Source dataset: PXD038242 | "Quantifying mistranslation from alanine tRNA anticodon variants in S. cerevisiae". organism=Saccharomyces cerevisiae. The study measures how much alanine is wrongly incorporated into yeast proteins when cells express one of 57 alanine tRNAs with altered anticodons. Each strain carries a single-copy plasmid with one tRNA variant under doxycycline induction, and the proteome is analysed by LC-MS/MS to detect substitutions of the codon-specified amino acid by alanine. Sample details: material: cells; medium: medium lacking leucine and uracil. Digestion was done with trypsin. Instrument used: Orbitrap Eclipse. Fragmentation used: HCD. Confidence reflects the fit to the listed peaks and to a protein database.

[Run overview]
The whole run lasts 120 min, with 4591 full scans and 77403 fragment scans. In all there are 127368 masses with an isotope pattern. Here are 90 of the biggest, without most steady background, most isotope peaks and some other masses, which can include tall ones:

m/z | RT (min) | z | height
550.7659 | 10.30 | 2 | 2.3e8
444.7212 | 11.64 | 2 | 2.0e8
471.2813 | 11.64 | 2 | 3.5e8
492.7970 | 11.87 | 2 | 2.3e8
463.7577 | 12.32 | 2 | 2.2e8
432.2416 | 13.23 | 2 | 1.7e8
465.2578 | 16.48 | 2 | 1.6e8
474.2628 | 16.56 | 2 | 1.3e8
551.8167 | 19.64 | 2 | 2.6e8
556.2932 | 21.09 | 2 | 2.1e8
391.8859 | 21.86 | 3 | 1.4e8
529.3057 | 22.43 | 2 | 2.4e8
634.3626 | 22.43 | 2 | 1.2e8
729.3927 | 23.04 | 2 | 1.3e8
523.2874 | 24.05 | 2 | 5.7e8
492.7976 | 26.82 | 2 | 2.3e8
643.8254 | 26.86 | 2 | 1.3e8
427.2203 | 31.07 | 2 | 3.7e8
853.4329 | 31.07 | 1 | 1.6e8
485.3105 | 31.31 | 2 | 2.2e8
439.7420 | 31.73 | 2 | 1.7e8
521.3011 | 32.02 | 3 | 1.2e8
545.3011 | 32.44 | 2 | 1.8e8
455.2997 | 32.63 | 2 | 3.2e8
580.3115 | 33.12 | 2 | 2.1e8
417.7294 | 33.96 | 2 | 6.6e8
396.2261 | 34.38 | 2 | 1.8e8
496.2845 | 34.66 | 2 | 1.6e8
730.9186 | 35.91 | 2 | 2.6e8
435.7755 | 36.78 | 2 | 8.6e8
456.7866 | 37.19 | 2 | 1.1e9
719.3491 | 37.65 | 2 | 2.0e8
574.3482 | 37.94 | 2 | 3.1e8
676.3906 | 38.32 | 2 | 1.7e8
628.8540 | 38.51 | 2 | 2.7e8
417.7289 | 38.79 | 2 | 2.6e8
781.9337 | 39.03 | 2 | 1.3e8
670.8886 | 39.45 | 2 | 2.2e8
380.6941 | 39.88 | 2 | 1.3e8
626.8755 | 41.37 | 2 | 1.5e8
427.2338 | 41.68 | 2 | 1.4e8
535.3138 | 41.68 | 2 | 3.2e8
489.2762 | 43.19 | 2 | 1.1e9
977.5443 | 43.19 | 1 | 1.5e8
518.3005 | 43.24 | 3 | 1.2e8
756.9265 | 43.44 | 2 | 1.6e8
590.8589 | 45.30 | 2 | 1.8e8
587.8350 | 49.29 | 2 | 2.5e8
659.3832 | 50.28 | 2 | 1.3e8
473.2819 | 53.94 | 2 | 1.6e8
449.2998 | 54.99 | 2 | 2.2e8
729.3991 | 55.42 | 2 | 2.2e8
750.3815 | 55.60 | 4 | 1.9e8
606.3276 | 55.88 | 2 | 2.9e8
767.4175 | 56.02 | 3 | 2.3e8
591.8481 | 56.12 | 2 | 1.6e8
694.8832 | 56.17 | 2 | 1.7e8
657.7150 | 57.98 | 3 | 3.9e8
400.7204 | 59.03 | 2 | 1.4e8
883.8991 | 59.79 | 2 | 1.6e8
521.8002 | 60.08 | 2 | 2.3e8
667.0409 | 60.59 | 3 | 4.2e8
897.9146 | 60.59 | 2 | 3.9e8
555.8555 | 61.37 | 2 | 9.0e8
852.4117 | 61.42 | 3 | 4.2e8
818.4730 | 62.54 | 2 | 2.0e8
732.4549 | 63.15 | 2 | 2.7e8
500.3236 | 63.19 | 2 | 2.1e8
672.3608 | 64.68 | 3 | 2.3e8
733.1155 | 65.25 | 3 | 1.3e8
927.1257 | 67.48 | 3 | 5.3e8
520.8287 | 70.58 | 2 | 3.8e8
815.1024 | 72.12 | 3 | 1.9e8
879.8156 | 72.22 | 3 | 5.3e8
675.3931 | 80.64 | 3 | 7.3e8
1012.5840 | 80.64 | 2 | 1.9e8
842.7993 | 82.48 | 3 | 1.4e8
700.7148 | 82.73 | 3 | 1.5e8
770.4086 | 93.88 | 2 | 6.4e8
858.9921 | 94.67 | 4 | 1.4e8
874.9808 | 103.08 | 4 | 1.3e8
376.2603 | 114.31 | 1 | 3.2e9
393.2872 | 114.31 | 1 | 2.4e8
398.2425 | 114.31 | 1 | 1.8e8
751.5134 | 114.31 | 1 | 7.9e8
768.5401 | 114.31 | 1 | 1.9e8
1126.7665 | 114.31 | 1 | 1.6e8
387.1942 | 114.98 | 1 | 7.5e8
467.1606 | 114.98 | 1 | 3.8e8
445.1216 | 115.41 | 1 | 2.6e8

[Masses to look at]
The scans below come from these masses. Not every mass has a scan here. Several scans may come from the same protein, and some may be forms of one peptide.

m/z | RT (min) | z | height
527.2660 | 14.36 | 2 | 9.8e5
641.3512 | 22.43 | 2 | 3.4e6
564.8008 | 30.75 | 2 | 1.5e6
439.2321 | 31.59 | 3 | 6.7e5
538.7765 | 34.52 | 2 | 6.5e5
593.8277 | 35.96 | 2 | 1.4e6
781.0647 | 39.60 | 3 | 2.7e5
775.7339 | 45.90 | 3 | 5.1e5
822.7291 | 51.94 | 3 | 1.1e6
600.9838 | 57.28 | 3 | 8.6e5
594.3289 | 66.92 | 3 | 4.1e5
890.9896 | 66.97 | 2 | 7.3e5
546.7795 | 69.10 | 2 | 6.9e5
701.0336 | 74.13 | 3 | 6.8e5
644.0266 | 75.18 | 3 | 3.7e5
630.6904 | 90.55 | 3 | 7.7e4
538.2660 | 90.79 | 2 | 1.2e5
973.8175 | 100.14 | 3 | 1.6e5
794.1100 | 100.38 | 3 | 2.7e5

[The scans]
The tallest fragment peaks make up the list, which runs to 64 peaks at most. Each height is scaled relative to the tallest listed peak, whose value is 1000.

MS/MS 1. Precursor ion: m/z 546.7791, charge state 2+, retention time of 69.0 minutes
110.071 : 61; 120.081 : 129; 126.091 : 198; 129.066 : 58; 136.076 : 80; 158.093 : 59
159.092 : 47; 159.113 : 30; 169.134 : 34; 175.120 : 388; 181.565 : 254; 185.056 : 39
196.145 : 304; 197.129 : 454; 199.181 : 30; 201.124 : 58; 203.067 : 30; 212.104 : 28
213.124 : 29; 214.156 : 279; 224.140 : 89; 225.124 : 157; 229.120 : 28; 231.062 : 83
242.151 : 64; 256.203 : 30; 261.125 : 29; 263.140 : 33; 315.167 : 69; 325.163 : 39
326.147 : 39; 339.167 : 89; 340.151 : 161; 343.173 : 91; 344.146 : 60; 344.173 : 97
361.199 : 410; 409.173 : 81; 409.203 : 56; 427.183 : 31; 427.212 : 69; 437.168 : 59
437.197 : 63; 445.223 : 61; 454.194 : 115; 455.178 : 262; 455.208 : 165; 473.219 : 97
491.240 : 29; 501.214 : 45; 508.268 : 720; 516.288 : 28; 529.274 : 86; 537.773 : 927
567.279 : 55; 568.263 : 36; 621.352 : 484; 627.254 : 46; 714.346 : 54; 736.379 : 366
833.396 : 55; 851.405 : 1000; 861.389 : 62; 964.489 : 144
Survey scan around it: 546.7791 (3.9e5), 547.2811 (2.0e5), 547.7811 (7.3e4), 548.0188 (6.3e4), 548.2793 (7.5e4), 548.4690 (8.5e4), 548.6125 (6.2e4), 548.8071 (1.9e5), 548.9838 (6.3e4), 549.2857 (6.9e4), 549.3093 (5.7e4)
Annotated peaks: 175.120 -> y1 +R, 361.199 -> y2 +W, 508.268 -> y3 +F, 621.352 -> y4 +L, 736.379 -> y5 +D, 851.405 -> y6 +D, 964.489 -> y7 +L, 242.151 -> b2 +QL, 158.093 -> y1-NH3, 344.173 -> y2-NH3, 491.240 -> y3-NH3, 833.396 -> y6-H2O, 224.140 -> b2-H2O, 225.124 -> b2-NH3, 339.167 -> b3-H2O, 340.151 -> b3-NH3, 454.194 -> b4-H2O, 455.178 -> b4-NH3, 567.279 -> b5-H2O, 568.263 -> b5-NH3, 714.346 -> b6-H2O, 214.156 -> a2, 537.773 -> parent-H2O^2+, 201.124 -> int(LD-CO), 203.067 -> int(DD-CO), 229.120 -> int(LD), 231.062 -> int(DD), 344.146 -> int(LDD), 120.081 -> immonium F, 159.092 -> immonium W
Proposed peptide: QLDDLFWR
Assignment confidence: very high, 99%
From: Ribosome assembly protein 1 (RIA1, P53893)

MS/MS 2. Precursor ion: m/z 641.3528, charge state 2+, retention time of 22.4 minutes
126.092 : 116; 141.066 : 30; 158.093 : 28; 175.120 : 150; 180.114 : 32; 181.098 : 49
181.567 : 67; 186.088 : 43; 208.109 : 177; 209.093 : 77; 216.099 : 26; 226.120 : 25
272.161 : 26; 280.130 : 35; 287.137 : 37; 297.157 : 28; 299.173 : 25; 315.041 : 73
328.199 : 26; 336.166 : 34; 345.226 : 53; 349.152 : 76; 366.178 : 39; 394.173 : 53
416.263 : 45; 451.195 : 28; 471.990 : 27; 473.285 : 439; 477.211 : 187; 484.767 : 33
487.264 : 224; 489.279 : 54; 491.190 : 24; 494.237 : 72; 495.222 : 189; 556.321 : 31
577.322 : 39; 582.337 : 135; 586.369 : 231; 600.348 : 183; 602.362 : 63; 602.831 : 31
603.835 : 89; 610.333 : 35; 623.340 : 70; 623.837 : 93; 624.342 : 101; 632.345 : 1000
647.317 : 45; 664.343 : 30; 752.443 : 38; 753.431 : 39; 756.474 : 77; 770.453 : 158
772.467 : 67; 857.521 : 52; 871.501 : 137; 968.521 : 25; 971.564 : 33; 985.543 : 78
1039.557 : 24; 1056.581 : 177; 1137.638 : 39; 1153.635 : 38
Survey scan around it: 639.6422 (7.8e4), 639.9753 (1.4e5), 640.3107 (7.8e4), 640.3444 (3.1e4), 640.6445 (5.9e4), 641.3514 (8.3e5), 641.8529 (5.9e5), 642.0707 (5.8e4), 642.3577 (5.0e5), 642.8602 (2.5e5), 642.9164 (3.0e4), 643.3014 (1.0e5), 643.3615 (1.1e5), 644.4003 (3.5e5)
Annotated peaks: 175.120 -> y1 +R, 345.226 -> y2 +K[Acetyl], 416.263 -> y3 +A, 473.285 -> y4 +G, 586.369 -> y5 +L, 971.564 -> y8 +EQK, 158.093 -> y1-NH3, 328.199 -> y2-NH3, 632.345 -> parent-H2O^2+, 299.173 -> int(GAK[Acetyl]), 126.092 -> immonium K(ac)-NH3
Proposed peptide: FYEQKLGAK[Acetyl]R
Assignment confidence: moderate, 80%
Other candidates: something else (very low, 20%)
From: Ribosome assembly protein 1 (RIA1, P53893), if the peptide is right

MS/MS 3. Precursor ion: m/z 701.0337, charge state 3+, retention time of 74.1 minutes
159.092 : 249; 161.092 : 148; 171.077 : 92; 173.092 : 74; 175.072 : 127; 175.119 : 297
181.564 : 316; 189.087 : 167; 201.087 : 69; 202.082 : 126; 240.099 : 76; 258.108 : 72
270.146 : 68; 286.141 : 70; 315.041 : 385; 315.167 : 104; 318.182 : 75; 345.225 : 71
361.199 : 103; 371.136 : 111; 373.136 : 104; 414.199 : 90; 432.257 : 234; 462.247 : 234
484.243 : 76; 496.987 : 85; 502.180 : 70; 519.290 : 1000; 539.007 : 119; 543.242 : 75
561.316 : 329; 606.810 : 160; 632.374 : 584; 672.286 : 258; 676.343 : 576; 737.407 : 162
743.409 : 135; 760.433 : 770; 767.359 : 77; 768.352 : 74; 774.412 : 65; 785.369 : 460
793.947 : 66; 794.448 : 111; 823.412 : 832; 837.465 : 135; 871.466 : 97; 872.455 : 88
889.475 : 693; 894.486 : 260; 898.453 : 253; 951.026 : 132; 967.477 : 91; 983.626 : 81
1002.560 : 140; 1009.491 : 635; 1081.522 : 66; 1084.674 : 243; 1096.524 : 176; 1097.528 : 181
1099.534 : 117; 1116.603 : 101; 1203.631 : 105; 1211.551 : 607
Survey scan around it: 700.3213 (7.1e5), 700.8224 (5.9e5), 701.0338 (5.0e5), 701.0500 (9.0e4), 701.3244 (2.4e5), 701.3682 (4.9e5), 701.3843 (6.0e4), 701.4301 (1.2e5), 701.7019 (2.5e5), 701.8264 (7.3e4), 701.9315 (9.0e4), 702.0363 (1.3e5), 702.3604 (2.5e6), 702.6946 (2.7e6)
Annotated peaks: 175.119 -> y1 +R, 345.225 -> y2 +K[Acetyl], 432.257 -> y3 +S, 519.290 -> y4 +S, 632.374 -> y5 +I, 760.433 -> y6 +Q, 889.475 -> y7 +E, 1002.560 -> y8 +L, 1116.603 -> y9 +N, 1203.631 -> y10 +S, 286.141 -> b2 +K[Acetyl]D, 414.199 -> b3 +Q, 543.242 -> b4 +E, 672.286 -> b5 +E, 785.369 -> b6 +L, 898.453 -> b7 +L, 1099.534 -> b9 +SN, 606.810 -> b10^2+ +L, 743.409 -> y6-NH3, 871.466 -> y7-H2O, 872.455 -> y7-NH3, 767.359 -> b6-H2O, 967.477 -> b8-H2O, 484.243 -> b8-H2O^2+, 1081.522 -> b9-H2O, 175.072 -> int(SS), 202.082 -> int(SN), 240.099 -> int(QE-H2O), 258.108 -> int(QE), 315.167 -> int(LSN), 373.136 -> int(DQE), 502.180 -> int(DQEE)
Proposed peptide: K[Acetyl]DQEELLSNLEQISSK[Acetyl]R
Assignment confidence: moderate, 80%
Other candidates: [Acetyl]-KDQEELLSNLEQISSK[Acetyl]R (very low, 5%); something else (very low, 15%)
From: UDP-N-acetylglucosamine pyrophosphorylase (QRI1, P43123)

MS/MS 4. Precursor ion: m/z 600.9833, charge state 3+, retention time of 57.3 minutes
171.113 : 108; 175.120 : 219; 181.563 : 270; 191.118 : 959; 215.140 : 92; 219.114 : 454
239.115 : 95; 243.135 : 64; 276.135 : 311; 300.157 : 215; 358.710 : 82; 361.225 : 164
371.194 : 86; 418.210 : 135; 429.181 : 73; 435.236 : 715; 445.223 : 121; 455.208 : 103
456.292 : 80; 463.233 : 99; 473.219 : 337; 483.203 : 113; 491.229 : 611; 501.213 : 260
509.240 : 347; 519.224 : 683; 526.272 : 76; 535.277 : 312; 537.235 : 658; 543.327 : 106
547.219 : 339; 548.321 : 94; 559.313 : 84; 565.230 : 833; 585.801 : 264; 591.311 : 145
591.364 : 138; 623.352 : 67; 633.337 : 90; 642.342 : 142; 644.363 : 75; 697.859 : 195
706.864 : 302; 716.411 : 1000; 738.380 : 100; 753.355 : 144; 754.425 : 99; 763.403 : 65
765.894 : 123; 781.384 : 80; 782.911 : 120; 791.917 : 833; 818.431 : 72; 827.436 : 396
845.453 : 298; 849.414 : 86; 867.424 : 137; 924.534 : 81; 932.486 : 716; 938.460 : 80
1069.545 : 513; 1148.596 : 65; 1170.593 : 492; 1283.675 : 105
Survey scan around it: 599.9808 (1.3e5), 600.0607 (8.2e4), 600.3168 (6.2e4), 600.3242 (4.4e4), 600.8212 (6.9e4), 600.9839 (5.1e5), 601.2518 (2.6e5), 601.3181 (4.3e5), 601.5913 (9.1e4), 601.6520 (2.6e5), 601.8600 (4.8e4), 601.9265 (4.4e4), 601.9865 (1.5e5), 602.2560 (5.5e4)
Annotated peaks: 175.120 -> y1 +R, 435.236 -> y3 +PY, 548.321 -> y4 +I, 716.411 -> y6 +PA, 358.710 -> y6^2+, 845.453 -> y7 +E, 932.486 -> y8 +S, 1069.545 -> y9 +H, 535.277 -> y9^2+, 1170.593 -> y10 +T, 585.801 -> y10^2+, 1283.675 -> y11 +I, 642.342 -> y11^2+, 706.864 -> y12^2+ +E, 763.403 -> y13^2+ +I, 791.917 -> y14^2+ +G, 827.436 -> y15^2+ +A, 219.114 -> b2 +FA, 276.135 -> b3 +G, 418.210 -> y3-NH3, 526.272 -> y9-H2O^2+, 633.337 -> y11-H2O^2+, 697.859 -> y12-H2O^2+, 782.911 -> y14-H2O^2+, 818.431 -> y15-H2O^2+, 191.118 -> a2, 171.113 -> int(GI), 215.140 -> int(IT), 239.115 -> int(TH), 243.135 -> int(IE), 300.157 -> int(GIE), 371.194 -> int(AGIE)
Proposed peptide: FAGIEITHSEPAIPYR
Assignment confidence: very high, 99%
From: Ribosome assembly protein 1 (RIA1, P53893)

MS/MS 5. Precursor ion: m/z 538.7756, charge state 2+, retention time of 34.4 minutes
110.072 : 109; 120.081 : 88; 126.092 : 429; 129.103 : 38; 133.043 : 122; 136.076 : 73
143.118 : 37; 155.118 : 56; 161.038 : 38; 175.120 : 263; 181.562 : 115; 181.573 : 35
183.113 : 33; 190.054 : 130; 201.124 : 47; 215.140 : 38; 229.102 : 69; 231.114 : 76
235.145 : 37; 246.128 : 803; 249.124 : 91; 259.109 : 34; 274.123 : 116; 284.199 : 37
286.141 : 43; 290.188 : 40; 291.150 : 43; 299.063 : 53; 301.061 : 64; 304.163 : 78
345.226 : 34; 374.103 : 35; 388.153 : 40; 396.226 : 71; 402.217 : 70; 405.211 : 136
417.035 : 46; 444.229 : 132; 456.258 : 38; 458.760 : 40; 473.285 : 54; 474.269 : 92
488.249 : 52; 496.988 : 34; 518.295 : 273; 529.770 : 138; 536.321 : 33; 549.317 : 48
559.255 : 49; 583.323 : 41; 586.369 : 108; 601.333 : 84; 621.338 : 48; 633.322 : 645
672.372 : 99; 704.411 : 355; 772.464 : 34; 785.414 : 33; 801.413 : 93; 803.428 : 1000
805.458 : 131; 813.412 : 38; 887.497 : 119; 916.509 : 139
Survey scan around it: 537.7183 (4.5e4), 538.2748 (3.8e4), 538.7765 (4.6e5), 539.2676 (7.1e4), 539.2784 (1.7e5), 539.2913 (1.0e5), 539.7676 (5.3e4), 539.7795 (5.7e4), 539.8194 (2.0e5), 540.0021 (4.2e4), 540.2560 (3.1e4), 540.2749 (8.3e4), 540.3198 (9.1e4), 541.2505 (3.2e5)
Annotated peaks: 175.120 -> y1 +R, 304.163 -> y2 +E, 405.211 -> y3 +T, 518.295 -> y4 +L, 633.322 -> y5 +D, 803.428 -> y6 +K[Acetyl], 402.217 -> y6^2+, 916.509 -> y7 +L, 458.760 -> y7^2+, 274.123 -> b2 +C[Carbamidomethyl]L, 444.229 -> b3 +K[Acetyl], 559.255 -> b4 +D, 785.414 -> y6-H2O, 133.043 -> a1, 246.128 -> a2, 529.770 -> parent-H2O^2+, 215.140 -> int(LT), 284.199 -> int(LK[Acetyl]), 286.141 -> int(K[Acetyl]D), 126.092 -> immonium K(ac)-NH3, 143.118 -> immonium K(ac)
Proposed peptide: C[Carbamidomethyl]LK[Acetyl]DLTER
Assignment confidence: very high, 99%
From: Ribosome assembly protein 1 (RIA1, P53893)

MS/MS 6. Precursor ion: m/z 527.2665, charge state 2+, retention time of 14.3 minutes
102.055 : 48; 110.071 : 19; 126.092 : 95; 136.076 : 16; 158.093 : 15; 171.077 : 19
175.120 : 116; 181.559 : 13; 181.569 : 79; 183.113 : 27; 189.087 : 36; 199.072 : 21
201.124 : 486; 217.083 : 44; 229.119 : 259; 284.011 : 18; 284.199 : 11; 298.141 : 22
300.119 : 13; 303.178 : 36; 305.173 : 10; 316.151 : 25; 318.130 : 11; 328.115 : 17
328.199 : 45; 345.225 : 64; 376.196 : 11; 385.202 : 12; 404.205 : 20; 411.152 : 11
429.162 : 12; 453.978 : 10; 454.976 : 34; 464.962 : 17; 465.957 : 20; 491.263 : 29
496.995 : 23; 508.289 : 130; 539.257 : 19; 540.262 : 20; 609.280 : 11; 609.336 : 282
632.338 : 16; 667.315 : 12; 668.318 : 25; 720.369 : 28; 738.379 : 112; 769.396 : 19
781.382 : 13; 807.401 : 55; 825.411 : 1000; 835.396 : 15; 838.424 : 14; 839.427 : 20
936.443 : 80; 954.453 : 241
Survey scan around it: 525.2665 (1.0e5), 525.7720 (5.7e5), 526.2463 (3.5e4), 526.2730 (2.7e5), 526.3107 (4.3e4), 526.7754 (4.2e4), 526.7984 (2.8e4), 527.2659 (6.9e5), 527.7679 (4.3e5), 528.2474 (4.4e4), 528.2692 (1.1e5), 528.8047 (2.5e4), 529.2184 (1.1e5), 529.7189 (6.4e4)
Annotated peaks: 175.120 -> y1 +R, 345.225 -> y2 +K[Acetyl], 508.289 -> y3 +Y, 609.336 -> y4 +T, 305.173 -> y4^2+, 738.379 -> y5 +E, 825.411 -> y6 +S, 954.453 -> y7 +E, 229.119 -> b2 +VE, 316.151 -> b3 +S, 158.093 -> y1-NH3, 328.199 -> y2-NH3, 491.263 -> y3-NH3, 720.369 -> y5-H2O, 807.401 -> y6-H2O, 404.205 -> y6-H2O^2+, 936.443 -> y7-H2O, 298.141 -> b3-H2O, 201.124 -> a2, 189.087 -> int(ES-CO), 199.072 -> int(ES-H2O), 217.083 -> int(ES), 300.119 -> int(SET-H2O), 318.130 -> int(SET), 102.055 -> immonium E, 126.092 -> immonium K(ac)-NH3, 136.076 -> immonium Y
Proposed peptide: VESETYK[Acetyl]R
Assignment confidence: very high, 99%
From: Ribosome assembly protein 1 (RIA1, P53893)

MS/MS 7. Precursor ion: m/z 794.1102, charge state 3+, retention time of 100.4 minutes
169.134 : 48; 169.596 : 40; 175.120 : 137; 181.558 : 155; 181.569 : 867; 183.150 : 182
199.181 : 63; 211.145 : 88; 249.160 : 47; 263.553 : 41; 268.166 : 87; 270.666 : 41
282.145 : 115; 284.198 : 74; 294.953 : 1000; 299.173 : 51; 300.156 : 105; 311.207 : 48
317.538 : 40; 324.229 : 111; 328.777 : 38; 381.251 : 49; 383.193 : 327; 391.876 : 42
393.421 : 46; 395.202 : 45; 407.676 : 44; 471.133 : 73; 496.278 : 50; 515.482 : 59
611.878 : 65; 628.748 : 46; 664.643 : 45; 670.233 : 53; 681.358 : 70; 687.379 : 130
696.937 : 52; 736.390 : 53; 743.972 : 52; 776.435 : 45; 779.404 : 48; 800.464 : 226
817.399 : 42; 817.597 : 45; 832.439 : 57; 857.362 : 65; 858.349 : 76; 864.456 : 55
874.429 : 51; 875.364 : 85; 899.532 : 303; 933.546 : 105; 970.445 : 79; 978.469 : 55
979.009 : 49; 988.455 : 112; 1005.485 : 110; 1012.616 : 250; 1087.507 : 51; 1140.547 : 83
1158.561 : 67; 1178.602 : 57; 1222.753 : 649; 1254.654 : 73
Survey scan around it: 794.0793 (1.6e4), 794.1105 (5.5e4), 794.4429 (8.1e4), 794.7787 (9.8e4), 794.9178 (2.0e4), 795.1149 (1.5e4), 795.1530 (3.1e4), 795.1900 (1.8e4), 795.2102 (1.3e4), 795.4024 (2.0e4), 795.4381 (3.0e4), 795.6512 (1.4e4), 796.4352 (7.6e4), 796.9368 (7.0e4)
Annotated peaks: 175.120 -> y1 +R, 687.379 -> y5, 800.464 -> y6 +L, 899.532 -> y7 +V, 1012.616 -> y8 +L, 1222.753 -> y10 +PI, 611.878 -> y10^2+, 696.937 -> y11^2+ +K[Acetyl], 875.364 -> b6, 988.455 -> b7 +L, 1158.561 -> b8 +K[Acetyl], 857.362 -> b6-H2O, 858.349 -> b6-NH3, 970.445 -> b7-H2O, 1140.547 -> b8-H2O, 324.229 -> int(PIL), 381.251 -> int(LK[Acetyl]P)
Proposed peptide: QC[Carbamidomethyl]WTEK[Acetyl]LK[Acetyl]PILVLNK[Acetyl]IDR
Assignment confidence: low, 40%
Other candidates: something else (low, 60%)
From: Ribosome assembly protein 1 (RIA1, P53893), if the peptide is right

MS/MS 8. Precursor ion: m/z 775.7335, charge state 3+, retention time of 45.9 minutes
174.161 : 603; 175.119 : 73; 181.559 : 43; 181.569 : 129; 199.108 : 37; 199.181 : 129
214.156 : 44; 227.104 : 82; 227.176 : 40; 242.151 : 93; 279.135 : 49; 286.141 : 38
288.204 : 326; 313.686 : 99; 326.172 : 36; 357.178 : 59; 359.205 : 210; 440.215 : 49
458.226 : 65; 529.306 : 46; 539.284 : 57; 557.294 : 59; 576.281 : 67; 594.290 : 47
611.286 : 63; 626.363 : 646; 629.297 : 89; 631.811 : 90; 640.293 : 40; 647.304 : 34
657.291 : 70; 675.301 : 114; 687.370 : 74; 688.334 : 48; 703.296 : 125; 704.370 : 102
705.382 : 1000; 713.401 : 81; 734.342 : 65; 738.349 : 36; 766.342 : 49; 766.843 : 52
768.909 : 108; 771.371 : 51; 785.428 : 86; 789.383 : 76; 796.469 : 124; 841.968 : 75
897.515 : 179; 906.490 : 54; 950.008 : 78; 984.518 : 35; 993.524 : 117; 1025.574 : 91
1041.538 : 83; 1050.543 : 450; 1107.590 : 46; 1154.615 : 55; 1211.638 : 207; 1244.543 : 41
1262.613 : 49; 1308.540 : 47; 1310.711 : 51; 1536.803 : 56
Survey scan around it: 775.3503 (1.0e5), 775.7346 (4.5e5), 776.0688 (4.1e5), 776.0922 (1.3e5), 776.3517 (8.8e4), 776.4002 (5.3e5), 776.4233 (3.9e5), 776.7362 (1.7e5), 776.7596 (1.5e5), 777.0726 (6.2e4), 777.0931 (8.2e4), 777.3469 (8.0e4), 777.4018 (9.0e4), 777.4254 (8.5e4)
Annotated peaks: 175.119 -> y1 +R, 359.205 -> y3 +PS, 529.306 -> y4 +K[Acetyl], 626.363 -> y5 +P, 313.686 -> y5^2+, 796.469 -> y6 +K[Acetyl], 897.515 -> y7 +T, 1025.574 -> y8 +Q, 1154.615 -> y9 +E, 1211.638 -> y10 +G, 1310.711 -> y11 +V, 1536.803 -> y13 +PE, 768.909 -> y13^2+, 242.151 -> b2 +AK[Acetyl], 357.178 -> b3 +D, 458.226 -> b4 +T, 557.294 -> b5 +V, 688.334 -> b6 +M, 789.383 -> b7 +T, 440.215 -> b4-H2O, 539.284 -> b5-H2O, 771.371 -> b7-H2O, 214.156 -> a2, 286.141 -> int(EVG), 326.172 -> int(PEV), 640.293 -> int(PEVGEQ)
Proposed peptide: AK[Acetyl]DTVMTPEVGEQTK[Acetyl]PK[Acetyl]PSR
Assignment confidence: high, 90%
From: Ribosome assembly protein 1 (RIA1, P53893)

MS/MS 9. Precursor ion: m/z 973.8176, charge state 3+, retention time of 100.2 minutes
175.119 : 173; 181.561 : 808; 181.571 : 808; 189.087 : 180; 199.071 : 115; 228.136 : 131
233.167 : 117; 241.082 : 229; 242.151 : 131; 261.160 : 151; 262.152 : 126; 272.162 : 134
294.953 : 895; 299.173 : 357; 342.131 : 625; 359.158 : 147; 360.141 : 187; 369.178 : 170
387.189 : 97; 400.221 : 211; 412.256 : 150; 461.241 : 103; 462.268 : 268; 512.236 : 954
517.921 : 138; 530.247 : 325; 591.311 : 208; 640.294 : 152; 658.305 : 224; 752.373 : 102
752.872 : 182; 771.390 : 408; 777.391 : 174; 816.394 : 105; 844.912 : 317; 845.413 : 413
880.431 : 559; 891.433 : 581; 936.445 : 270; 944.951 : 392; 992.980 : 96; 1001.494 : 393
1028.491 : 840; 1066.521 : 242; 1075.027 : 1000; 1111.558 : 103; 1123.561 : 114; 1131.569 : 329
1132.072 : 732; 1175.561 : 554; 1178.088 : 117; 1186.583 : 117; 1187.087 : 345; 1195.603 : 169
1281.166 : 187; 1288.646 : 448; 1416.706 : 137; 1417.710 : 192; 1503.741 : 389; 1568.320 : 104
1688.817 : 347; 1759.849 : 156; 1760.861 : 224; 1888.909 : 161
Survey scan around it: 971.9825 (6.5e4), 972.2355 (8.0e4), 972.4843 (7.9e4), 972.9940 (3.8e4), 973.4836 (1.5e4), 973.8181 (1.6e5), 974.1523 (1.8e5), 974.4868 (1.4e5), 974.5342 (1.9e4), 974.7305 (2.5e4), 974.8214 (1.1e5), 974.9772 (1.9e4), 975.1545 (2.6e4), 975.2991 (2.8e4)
Annotated peaks: 175.119 -> y1 +R, 262.152 -> y2 +S, 462.268 -> y4 +SL, 591.311 -> y5 +E, 777.391 -> y6 +W, 891.433 -> y7 +N, 1028.491 -> y8 +H, 1175.561 -> y9 +F, 1688.817 -> y14, 844.912 -> y14^2+, 1759.849 -> y15 +A, 880.431 -> y15^2+, 1888.909 -> y16 +E, 944.951 -> y16^2+, 1001.494 -> y17^2+ +I, 1075.027 -> y18^2+ +F, 1131.569 -> y19^2+ +L, 1195.603 -> y20^2+ +Q, 360.141 -> b3 +[Acetyl]-TDT, 530.247 -> b4 +K[Acetyl], 658.305 -> b5 +Q, 771.390 -> b6 +L, 1288.646 -> b11, 1416.706 -> b12 +Q, 1503.741 -> b13 +S, 752.373 -> b13^2+, 816.394 -> b14^2+ +Q, 936.445 -> y16-NH3^2+, 992.980 -> y17-NH3^2+, 1066.521 -> y18-NH3^2+, 1187.087 -> y20-NH3^2+, 241.082 -> b2-H2O, 342.131 -> b3-H2O, 512.236 -> b4-H2O, 640.294 -> b5-H2O, 233.167 -> int(LF-CO), 242.151 -> int(QL), 261.160 -> int(LF), 272.162 -> int(TK[Acetyl]), 299.173 -> int(K[Acetyl]Q), 369.178 -> int(DTK[Acetyl]-H2O), 387.189 -> int(DTK[Acetyl]), 400.221 -> int(TK[Acetyl]Q), 412.256 -> int(K[Acetyl]QL), 461.241 -> int(FIEA), 752.872 -> b13^2+ M+1, 845.413 -> y14^2+ M+1, 1132.072 -> y19^2+ M+1, 1417.710 -> b12 M+1, 1760.861 -> y15 M+1
Proposed peptide: [Acetyl]-TDTK[Acetyl]QLFIEAGQSQLFHNWESLSR
Assignment confidence: very high, 99%
From: UDP-N-acetylglucosamine pyrophosphorylase (QRI1, P43123)

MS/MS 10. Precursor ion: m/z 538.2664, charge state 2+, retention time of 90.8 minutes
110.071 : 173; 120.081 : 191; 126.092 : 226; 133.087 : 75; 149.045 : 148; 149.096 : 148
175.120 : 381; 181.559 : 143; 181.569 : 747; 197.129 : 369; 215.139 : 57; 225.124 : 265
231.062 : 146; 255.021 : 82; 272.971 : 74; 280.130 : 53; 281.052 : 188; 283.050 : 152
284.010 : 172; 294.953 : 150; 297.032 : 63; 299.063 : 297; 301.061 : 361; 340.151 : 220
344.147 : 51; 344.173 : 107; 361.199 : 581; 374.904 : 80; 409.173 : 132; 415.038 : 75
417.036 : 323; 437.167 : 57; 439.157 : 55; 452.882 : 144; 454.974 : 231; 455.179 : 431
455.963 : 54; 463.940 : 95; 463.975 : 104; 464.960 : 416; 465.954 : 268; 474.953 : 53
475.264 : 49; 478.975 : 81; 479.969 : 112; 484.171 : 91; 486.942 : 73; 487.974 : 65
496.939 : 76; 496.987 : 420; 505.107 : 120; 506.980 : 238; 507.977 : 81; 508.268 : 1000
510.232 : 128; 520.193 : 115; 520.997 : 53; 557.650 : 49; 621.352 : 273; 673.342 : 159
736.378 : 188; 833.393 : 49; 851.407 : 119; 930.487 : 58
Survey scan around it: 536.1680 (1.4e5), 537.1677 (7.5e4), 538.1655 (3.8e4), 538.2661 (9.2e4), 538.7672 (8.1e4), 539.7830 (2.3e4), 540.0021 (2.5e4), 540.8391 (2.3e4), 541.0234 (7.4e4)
Against scan 1, the neutral mass is about 17.03 Da lighter. Shared peaks include scan 1's y1, y2, y3, y4, y5 and y6. Moved by the same mass: that scan's b2 to 225.124.
Annotated peaks: 175.120 -> y1 +R, 361.199 -> y2 +W, 508.268 -> y3 +F, 621.352 -> y4 +L, 736.378 -> y5 +D, 851.407 -> y6 +D, 225.124 -> b2 +[Gln->pyro-Glu]-QL, 340.151 -> b3 +D, 455.179 -> b4 +D, 344.173 -> y2-NH3, 833.393 -> y6-H2O, 437.167 -> b4-H2O, 197.129 -> a2, 344.147 -> int(LDD), 120.081 -> immonium F
Proposed peptide: [Gln->pyro-Glu]-QLDDLFWR
Assignment confidence: very high, 99%
From: Ribosome assembly protein 1 (RIA1, P53893)

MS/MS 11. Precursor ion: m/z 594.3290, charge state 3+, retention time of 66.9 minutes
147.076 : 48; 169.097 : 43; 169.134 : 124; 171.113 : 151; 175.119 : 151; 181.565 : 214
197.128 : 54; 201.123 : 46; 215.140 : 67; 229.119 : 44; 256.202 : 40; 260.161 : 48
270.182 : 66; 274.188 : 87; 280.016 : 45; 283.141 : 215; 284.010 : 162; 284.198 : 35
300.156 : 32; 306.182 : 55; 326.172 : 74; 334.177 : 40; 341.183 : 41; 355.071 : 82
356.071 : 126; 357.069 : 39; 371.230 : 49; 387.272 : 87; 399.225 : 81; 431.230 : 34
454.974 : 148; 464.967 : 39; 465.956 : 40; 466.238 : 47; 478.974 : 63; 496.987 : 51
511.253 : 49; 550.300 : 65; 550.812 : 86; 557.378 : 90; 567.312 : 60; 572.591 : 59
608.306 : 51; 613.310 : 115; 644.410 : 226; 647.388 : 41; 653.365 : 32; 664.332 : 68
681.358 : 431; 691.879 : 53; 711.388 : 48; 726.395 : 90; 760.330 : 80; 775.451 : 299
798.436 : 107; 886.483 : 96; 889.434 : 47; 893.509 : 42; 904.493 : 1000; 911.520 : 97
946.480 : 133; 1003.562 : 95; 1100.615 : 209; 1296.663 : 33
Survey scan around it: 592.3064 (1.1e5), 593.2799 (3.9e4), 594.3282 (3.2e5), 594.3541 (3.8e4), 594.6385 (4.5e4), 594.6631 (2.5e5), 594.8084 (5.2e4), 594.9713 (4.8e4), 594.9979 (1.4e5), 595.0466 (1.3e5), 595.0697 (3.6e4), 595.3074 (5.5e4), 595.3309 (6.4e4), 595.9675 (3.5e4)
Annotated peaks: 175.119 -> y1 +R, 274.188 -> y2 +V, 387.272 -> y3 +L, 557.378 -> y4 +K[Acetyl], 644.410 -> y5 +S, 775.451 -> y6 +M, 904.493 -> y7 +E, 1003.562 -> y8 +V, 1100.615 -> y9 +P, 550.812 -> y9^2+, 691.879 -> y12^2+ +PAN, 171.113 -> b2 +VA, 270.182 -> b3 +V, 399.225 -> b4 +E, 567.312 -> b6 +PA, 681.358 -> b7 +N, 886.483 -> y7-H2O, 664.332 -> b7-NH3, 371.230 -> a4, 653.365 -> a7, 169.097 -> int(PA), 169.134 -> int(PV-CO), 197.128 -> int(PV), 201.123 -> int(VE-CO), 229.119 -> int(VE), 256.202 -> int(K[Acetyl]L-CO), 283.141 -> int(PAN), 284.198 -> int(K[Acetyl]L), 300.156 -> int(AVE), 326.172 -> int(VEP), 608.306 -> int(PANPVE)
Proposed peptide: VAVEPANPVEMSK[Acetyl]LVR
Assignment confidence: very high, 99%
From: Ribosome assembly protein 1 (RIA1, P53893)

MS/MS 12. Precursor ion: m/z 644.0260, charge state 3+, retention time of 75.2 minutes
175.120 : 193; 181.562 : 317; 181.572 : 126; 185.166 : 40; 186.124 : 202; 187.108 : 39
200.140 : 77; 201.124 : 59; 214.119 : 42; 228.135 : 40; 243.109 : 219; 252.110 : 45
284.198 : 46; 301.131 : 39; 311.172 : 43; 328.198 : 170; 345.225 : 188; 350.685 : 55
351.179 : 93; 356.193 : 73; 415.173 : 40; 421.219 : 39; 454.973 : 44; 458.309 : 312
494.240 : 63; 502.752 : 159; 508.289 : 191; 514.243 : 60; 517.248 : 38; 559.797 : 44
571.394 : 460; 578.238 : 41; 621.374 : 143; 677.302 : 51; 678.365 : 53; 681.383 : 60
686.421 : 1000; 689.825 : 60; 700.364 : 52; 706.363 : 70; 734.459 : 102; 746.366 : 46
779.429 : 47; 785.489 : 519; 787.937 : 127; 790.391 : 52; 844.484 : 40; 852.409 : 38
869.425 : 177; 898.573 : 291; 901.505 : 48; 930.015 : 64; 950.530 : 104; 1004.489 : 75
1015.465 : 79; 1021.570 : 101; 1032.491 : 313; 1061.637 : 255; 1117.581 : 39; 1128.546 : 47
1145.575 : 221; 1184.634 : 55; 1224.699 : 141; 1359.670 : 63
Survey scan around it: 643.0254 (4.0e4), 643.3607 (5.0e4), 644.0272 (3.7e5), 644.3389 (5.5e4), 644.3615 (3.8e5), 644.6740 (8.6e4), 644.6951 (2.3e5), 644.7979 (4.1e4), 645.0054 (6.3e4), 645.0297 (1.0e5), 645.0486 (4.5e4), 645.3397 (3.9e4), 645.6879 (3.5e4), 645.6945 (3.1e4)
Annotated peaks: 175.120 -> y1 +R, 345.225 -> y2 +K[Acetyl], 458.309 -> y3 +L, 571.394 -> y4 +L, 686.421 -> y5 +D, 785.489 -> y6 +V, 898.573 -> y7 +L, 1061.637 -> y8 +Y, 1224.699 -> y9 +Y, 681.383 -> y10^2+ +H, 787.937 -> y12^2+ +VN, 844.484 -> y13^2+ +I, 901.505 -> y14^2+ +N, 930.015 -> y15^2+ +G, 243.109 -> b3 +AGN, 356.193 -> b4 +I, 706.363 -> b7 +VNH, 869.425 -> b8 +Y, 1032.491 -> b9 +Y, 1145.575 -> b10 +L, 1359.670 -> b12 +VD, 328.198 -> y2-NH3, 779.429 -> y12-NH3^2+, 1015.465 -> b9-NH3, 1128.546 -> b10-NH3, 678.365 -> a7, 1004.489 -> a9, 1117.581 -> a10, 186.124 -> int(VN-CO), 200.140 -> int(NI-CO), 214.119 -> int(VN), 228.135 -> int(NI), 252.110 -> int(NH), 284.198 -> int(LK[Acetyl]), 301.131 -> int(HY), 351.179 -> int(VNH), 415.173 -> int(NHY), 514.243 -> int(VNHY), 578.238 -> int(NHYY)
Proposed peptide: AGNIVNHYYLVDLLK[Acetyl]R
Assignment confidence: very high, 99%
From: UDP-N-acetylglucosamine pyrophosphorylase (QRI1, P43123)

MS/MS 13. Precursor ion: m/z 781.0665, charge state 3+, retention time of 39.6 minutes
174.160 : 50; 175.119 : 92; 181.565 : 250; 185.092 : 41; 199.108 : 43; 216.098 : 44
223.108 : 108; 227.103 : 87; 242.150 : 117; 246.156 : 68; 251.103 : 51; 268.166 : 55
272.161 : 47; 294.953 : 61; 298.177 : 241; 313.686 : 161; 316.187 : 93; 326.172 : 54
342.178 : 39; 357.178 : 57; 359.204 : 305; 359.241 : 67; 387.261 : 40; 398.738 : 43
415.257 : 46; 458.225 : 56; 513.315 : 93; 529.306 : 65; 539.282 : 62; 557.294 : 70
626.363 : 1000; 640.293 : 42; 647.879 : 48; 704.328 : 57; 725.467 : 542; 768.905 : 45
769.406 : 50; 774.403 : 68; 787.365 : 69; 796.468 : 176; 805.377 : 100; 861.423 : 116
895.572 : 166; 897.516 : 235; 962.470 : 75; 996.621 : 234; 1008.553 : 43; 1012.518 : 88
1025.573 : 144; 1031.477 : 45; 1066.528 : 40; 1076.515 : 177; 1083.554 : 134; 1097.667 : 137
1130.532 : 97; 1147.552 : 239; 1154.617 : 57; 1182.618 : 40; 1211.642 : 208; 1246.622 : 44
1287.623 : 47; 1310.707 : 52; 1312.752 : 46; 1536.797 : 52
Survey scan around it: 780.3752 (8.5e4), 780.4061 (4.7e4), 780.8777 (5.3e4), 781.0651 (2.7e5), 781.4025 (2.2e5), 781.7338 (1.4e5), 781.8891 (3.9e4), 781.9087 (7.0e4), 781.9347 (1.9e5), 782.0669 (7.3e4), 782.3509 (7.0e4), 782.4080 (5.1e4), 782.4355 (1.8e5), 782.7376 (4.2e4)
Against scan 8, the neutral mass is about 16.00 Da heavier. Recurring here: scan 8's y6, y7, y8, y9, y10, y11, y13 and y13^2+. Shifted by that mass: that scan's b6 to 704.328, b7 to 805.377.
Annotated peaks: 175.119 -> y1 +R, 359.204 -> y3 +PS, 529.306 -> y4 +K[Acetyl], 626.363 -> y5 +P, 313.686 -> y5^2+, 796.468 -> y6 +K[Acetyl], 398.738 -> y6^2+, 897.516 -> y7 +T, 1025.573 -> y8 +Q, 1154.617 -> y9 +E, 1211.642 -> y10 +G, 1310.707 -> y11 +V, 1536.797 -> y13 +PE, 768.905 -> y13^2+, 242.150 -> b2 +AK[Acetyl], 357.178 -> b3 +D, 458.225 -> b4 +T, 557.294 -> b5 +V, 704.328 -> b6 +M[Oxidation], 805.377 -> b7 +T, 1031.477 -> b9 +PE, 1130.532 -> b10 +V, 342.178 -> y3-NH3, 1008.553 -> y8-NH3, 539.282 -> b5-H2O, 787.365 -> b7-H2O, 185.092 -> int(PS), 199.108 -> int(TP), 227.103 -> int(PE), 268.166 -> int(K[Acetyl]P), 272.161 -> int(TK[Acetyl]), 326.172 -> int(PEV), 640.293 -> int(PEVGEQ), 769.406 -> y13^2+ M+1
Proposed peptide: AK[Acetyl]DTVM[Oxidation]TPEVGEQTK[Acetyl]PK[Acetyl]PSR
Assignment confidence: high, 85%
Other candidates: something else (very low, 15%)
From: Ribosome assembly protein 1 (RIA1, P53893)

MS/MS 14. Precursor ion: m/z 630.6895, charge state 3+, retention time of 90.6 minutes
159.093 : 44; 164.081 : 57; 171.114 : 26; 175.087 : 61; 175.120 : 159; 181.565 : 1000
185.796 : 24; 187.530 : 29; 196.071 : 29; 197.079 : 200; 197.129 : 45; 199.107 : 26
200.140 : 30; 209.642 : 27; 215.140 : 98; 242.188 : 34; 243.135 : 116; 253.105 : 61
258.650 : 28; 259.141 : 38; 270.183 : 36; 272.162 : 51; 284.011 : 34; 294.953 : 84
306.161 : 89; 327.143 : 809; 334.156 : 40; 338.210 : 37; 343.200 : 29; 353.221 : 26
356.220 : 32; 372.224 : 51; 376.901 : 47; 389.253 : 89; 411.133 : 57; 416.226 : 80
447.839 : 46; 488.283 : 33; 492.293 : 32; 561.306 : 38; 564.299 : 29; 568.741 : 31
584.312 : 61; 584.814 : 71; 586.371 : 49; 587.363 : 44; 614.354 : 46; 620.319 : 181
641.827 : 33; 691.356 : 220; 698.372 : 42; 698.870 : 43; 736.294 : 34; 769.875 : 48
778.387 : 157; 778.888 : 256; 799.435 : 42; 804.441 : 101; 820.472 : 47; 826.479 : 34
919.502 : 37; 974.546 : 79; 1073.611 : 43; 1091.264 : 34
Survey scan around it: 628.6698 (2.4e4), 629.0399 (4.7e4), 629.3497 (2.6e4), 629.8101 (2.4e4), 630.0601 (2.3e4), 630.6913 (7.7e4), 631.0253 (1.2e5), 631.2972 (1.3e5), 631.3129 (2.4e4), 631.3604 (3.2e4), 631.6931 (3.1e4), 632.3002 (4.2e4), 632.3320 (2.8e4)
Annotated peaks: 175.120 -> y1 +R, 416.226 -> y4 +GPS, 620.319 -> y6 +GF, 691.356 -> y7 +A, 804.441 -> y8 +L, 974.546 -> y9 +K[Acetyl], 1073.611 -> y10 +V, 243.135 -> b2 +EL, 356.220 -> b3 +L, 338.210 -> b3-H2O, 799.435 -> b7-H2O, 215.140 -> a2
Proposed peptide: ELLSGFK[Acetyl]VK[Acetyl]LAGFGPSR
Assignment confidence: high, 90%
From: Ribosome assembly protein 1 (RIA1, P53893)

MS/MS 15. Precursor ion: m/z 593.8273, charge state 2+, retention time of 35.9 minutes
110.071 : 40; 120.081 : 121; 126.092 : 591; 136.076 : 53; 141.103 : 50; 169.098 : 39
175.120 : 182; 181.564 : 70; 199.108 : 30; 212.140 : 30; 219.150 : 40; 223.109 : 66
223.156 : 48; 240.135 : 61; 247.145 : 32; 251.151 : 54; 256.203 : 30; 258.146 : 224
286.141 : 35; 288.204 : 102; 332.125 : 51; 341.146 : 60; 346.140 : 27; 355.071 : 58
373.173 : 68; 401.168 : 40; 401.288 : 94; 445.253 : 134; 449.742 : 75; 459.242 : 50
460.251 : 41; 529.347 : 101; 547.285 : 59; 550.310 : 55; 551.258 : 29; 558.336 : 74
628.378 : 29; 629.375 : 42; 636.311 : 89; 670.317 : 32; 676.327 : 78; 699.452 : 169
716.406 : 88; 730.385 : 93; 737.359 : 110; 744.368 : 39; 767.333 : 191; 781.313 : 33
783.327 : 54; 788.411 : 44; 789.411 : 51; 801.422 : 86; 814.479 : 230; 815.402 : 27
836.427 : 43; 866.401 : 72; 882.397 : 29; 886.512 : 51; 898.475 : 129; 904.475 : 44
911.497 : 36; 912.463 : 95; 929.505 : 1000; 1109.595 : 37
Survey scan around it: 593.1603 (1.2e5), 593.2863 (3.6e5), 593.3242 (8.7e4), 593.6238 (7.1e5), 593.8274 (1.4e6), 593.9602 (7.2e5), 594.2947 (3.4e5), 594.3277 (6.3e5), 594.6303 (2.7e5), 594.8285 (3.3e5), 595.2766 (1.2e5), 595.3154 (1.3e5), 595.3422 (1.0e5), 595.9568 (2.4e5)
Annotated peaks: 175.120 -> y1 +R, 288.204 -> y2 +L, 401.288 -> y3 +L, 529.347 -> y4 +Q, 699.452 -> y5 +K[Acetyl], 814.479 -> y6 +D, 929.505 -> y7 +D, 550.310 -> y8^2+ +K[Acetyl], 258.146 -> b2 +SK[Acetyl], 373.173 -> b3 +D, 911.497 -> y7-H2O, 240.135 -> b2-H2O, 286.141 -> int(K[Acetyl]D), 401.168 -> int(K[Acetyl]DD), 126.092 -> immonium K(ac)-NH3
Proposed peptide: SK[Acetyl]DDK[Acetyl]QLLR
Assignment confidence: high, 90%
From: Ribosome assembly protein 1 (RIA1, P53893)

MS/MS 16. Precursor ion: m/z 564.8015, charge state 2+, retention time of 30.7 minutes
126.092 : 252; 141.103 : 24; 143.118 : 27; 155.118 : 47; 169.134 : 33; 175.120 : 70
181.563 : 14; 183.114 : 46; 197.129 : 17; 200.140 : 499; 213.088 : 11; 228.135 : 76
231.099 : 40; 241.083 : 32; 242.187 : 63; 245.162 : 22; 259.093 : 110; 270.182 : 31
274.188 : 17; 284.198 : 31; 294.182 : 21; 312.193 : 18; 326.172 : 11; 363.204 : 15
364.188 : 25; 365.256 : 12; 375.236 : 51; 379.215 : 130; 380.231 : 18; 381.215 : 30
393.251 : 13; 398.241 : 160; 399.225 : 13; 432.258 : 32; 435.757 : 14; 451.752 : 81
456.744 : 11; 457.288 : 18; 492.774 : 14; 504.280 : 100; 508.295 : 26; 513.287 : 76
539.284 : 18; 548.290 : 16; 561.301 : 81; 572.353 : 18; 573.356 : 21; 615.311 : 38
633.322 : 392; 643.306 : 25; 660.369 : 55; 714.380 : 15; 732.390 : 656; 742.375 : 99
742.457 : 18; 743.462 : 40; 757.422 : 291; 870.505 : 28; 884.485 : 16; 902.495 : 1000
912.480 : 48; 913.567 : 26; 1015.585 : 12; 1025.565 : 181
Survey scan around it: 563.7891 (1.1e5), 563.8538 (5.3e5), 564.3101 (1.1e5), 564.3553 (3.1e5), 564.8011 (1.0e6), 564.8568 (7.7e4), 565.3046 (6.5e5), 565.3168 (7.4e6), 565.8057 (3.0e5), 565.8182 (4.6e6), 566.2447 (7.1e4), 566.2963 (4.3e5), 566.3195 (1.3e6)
Annotated peaks: 175.120 -> y1 +R, 432.258 -> y3 +SK[Acetyl], 561.301 -> y4 +E, 660.369 -> y5 +V, 757.422 -> y6 +P, 379.215 -> y6^2+, 870.505 -> y7 +L, 435.757 -> y7^2+, 259.093 -> b2 +EE, 241.083 -> b2-H2O, 231.099 -> a2, 126.092 -> immonium K(ac)-NH3, 143.118 -> immonium K(ac)
Proposed peptide: EELPVESK[Acetyl]R
Assignment confidence: very high, 99%
From: Ribosome assembly protein 1 (RIA1, P53893)

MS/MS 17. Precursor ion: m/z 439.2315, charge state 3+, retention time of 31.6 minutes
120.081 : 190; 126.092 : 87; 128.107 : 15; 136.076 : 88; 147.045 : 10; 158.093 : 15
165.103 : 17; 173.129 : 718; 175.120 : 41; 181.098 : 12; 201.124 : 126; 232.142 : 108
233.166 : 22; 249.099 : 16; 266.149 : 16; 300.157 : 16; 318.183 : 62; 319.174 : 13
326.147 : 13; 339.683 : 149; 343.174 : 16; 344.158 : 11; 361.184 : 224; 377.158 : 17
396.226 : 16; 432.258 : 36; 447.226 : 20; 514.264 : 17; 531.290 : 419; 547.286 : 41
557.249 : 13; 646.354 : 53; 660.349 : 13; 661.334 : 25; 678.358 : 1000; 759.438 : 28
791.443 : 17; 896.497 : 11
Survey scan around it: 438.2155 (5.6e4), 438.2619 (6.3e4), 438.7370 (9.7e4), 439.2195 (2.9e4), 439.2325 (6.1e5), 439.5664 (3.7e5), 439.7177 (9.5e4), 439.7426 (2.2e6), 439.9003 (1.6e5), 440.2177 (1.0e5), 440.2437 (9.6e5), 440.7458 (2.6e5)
Annotated peaks: 175.120 -> y1 +R, 232.142 -> y2 +G, 319.174 -> y3 +S, 432.258 -> y4 +L, 547.286 -> y5 +D, 646.354 -> y6 +V, 759.438 -> y7 +I, 896.497 -> y8 +H, 557.249 -> b4, 158.093 -> y1-NH3, 136.076 -> immonium Y
Proposed peptide: YQQHIVDLSGR
Assignment confidence: high, 90%
From: Ribosome assembly protein 1 (RIA1, P53893)

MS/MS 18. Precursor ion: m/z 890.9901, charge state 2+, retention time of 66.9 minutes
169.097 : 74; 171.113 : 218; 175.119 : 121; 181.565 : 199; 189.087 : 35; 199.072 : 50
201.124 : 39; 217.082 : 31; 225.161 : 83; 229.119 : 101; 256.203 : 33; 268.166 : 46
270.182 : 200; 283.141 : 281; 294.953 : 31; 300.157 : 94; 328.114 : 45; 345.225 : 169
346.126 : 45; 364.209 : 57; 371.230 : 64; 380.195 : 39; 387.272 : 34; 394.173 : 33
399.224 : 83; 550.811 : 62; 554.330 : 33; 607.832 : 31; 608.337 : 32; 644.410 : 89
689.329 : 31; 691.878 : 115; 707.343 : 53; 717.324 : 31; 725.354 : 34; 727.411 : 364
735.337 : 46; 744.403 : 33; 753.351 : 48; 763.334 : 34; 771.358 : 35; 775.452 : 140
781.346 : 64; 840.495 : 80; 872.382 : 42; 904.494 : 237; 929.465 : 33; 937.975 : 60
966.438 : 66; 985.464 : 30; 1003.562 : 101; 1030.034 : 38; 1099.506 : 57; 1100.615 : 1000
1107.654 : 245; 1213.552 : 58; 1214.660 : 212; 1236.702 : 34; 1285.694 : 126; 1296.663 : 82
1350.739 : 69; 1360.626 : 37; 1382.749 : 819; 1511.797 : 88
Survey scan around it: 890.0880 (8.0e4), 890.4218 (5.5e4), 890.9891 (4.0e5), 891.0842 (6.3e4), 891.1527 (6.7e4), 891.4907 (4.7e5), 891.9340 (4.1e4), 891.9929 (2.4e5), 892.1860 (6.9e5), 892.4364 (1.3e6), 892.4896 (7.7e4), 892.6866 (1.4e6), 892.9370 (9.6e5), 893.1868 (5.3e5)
Same neutral mass as scan 11, at another charge and at about the same time. The peaks in common include that scan's y3, y5, y6, y7, y8, y9, y9^2+ and y12^2+.
Annotated peaks: 175.119 -> y1 +R, 387.272 -> y3 +LV, 644.410 -> y5 +SK[Acetyl], 775.452 -> y6 +M, 904.494 -> y7 +E, 1003.562 -> y8 +V, 1100.615 -> y9 +P, 550.811 -> y9^2+, 1214.660 -> y10 +N, 607.832 -> y10^2+, 1285.694 -> y11 +A, 1382.749 -> y12 +P, 691.878 -> y12^2+, 1511.797 -> y13 +E, 171.113 -> b2 +VA, 270.182 -> b3 +V, 399.224 -> b4 +E, 371.230 -> a4, 169.097 -> int(PA), 201.124 -> int(VE-CO), 229.119 -> int(VE), 283.141 -> int(PAN), 300.157 -> int(AVE), 380.195 -> int(PANP), 608.337 -> y10^2+ M+1
Proposed peptide: VAVEPANPVEMSK[Acetyl]LVR
Assignment confidence: very high, 99%
From: Ribosome assembly protein 1 (RIA1, P53893)

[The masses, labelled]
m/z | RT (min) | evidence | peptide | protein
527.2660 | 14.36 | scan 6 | VESETYK[Acetyl]R | RIA1
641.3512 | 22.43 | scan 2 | FYEQKLGAK[Acetyl]R (uncertain) | RIA1, if the peptide is right
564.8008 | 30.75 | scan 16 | EELPVESK[Acetyl]R | RIA1
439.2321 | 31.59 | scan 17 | YQQHIVDLSGR | RIA1
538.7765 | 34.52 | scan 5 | C[Carbamidomethyl]LK[Acetyl]DLTER | RIA1
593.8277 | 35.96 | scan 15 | SK[Acetyl]DDK[Acetyl]QLLR | RIA1
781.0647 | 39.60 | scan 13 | AK[Acetyl]DTVM[Oxidation]TPEVGEQTK[Acetyl]PK[Acetyl]PSR | RIA1
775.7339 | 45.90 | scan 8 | AK[Acetyl]DTVMTPEVGEQTK[Acetyl]PK[Acetyl]PSR | RIA1
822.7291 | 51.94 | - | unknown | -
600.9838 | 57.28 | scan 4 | FAGIEITHSEPAIPYR | RIA1
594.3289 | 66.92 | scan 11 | VAVEPANPVEMSK[Acetyl]LVR | RIA1
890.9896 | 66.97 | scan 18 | VAVEPANPVEMSK[Acetyl]LVR | RIA1
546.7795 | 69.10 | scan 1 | QLDDLFWR | RIA1
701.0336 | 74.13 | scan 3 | K[Acetyl]DQEELLSNLEQISSK[Acetyl]R (site uncertain) | QRI1
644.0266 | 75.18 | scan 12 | AGNIVNHYYLVDLLK[Acetyl]R | QRI1
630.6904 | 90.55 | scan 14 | ELLSGFK[Acetyl]VK[Acetyl]LAGFGPSR | RIA1
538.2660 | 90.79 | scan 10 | [Gln->pyro-Glu]-QLDDLFWR | RIA1
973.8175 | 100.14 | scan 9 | [Acetyl]-TDTK[Acetyl]QLFIEAGQSQLFHNWESLSR | QRI1
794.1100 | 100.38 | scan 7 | QC[Carbamidomethyl]WTEK[Acetyl]LK[Acetyl]PILVLNK[Acetyl]IDR (only a guess) | RIA1, if the peptide is right

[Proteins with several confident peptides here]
- Scans 1, 4, 5, 6, 8, 10, 11, 13, 14, 15, 16, 17 and 18: 10 peptides of Ribosome assembly protein 1 (RIA1, P53893). These scans cover residues 4-11, 196-203, 336-344, 419-427, 477-496, 681-696, 731-754, 851-867 and 941-951 of its 1110 residues. Scans 2 and 7 may belong here too.
- Scans 3, 9 and 12: 3 peptides of UDP-N-acetylglucosamine pyrophosphorylase (QRI1, P43123). These scans cover residues 2-42 and 324-339 of its 477 residues.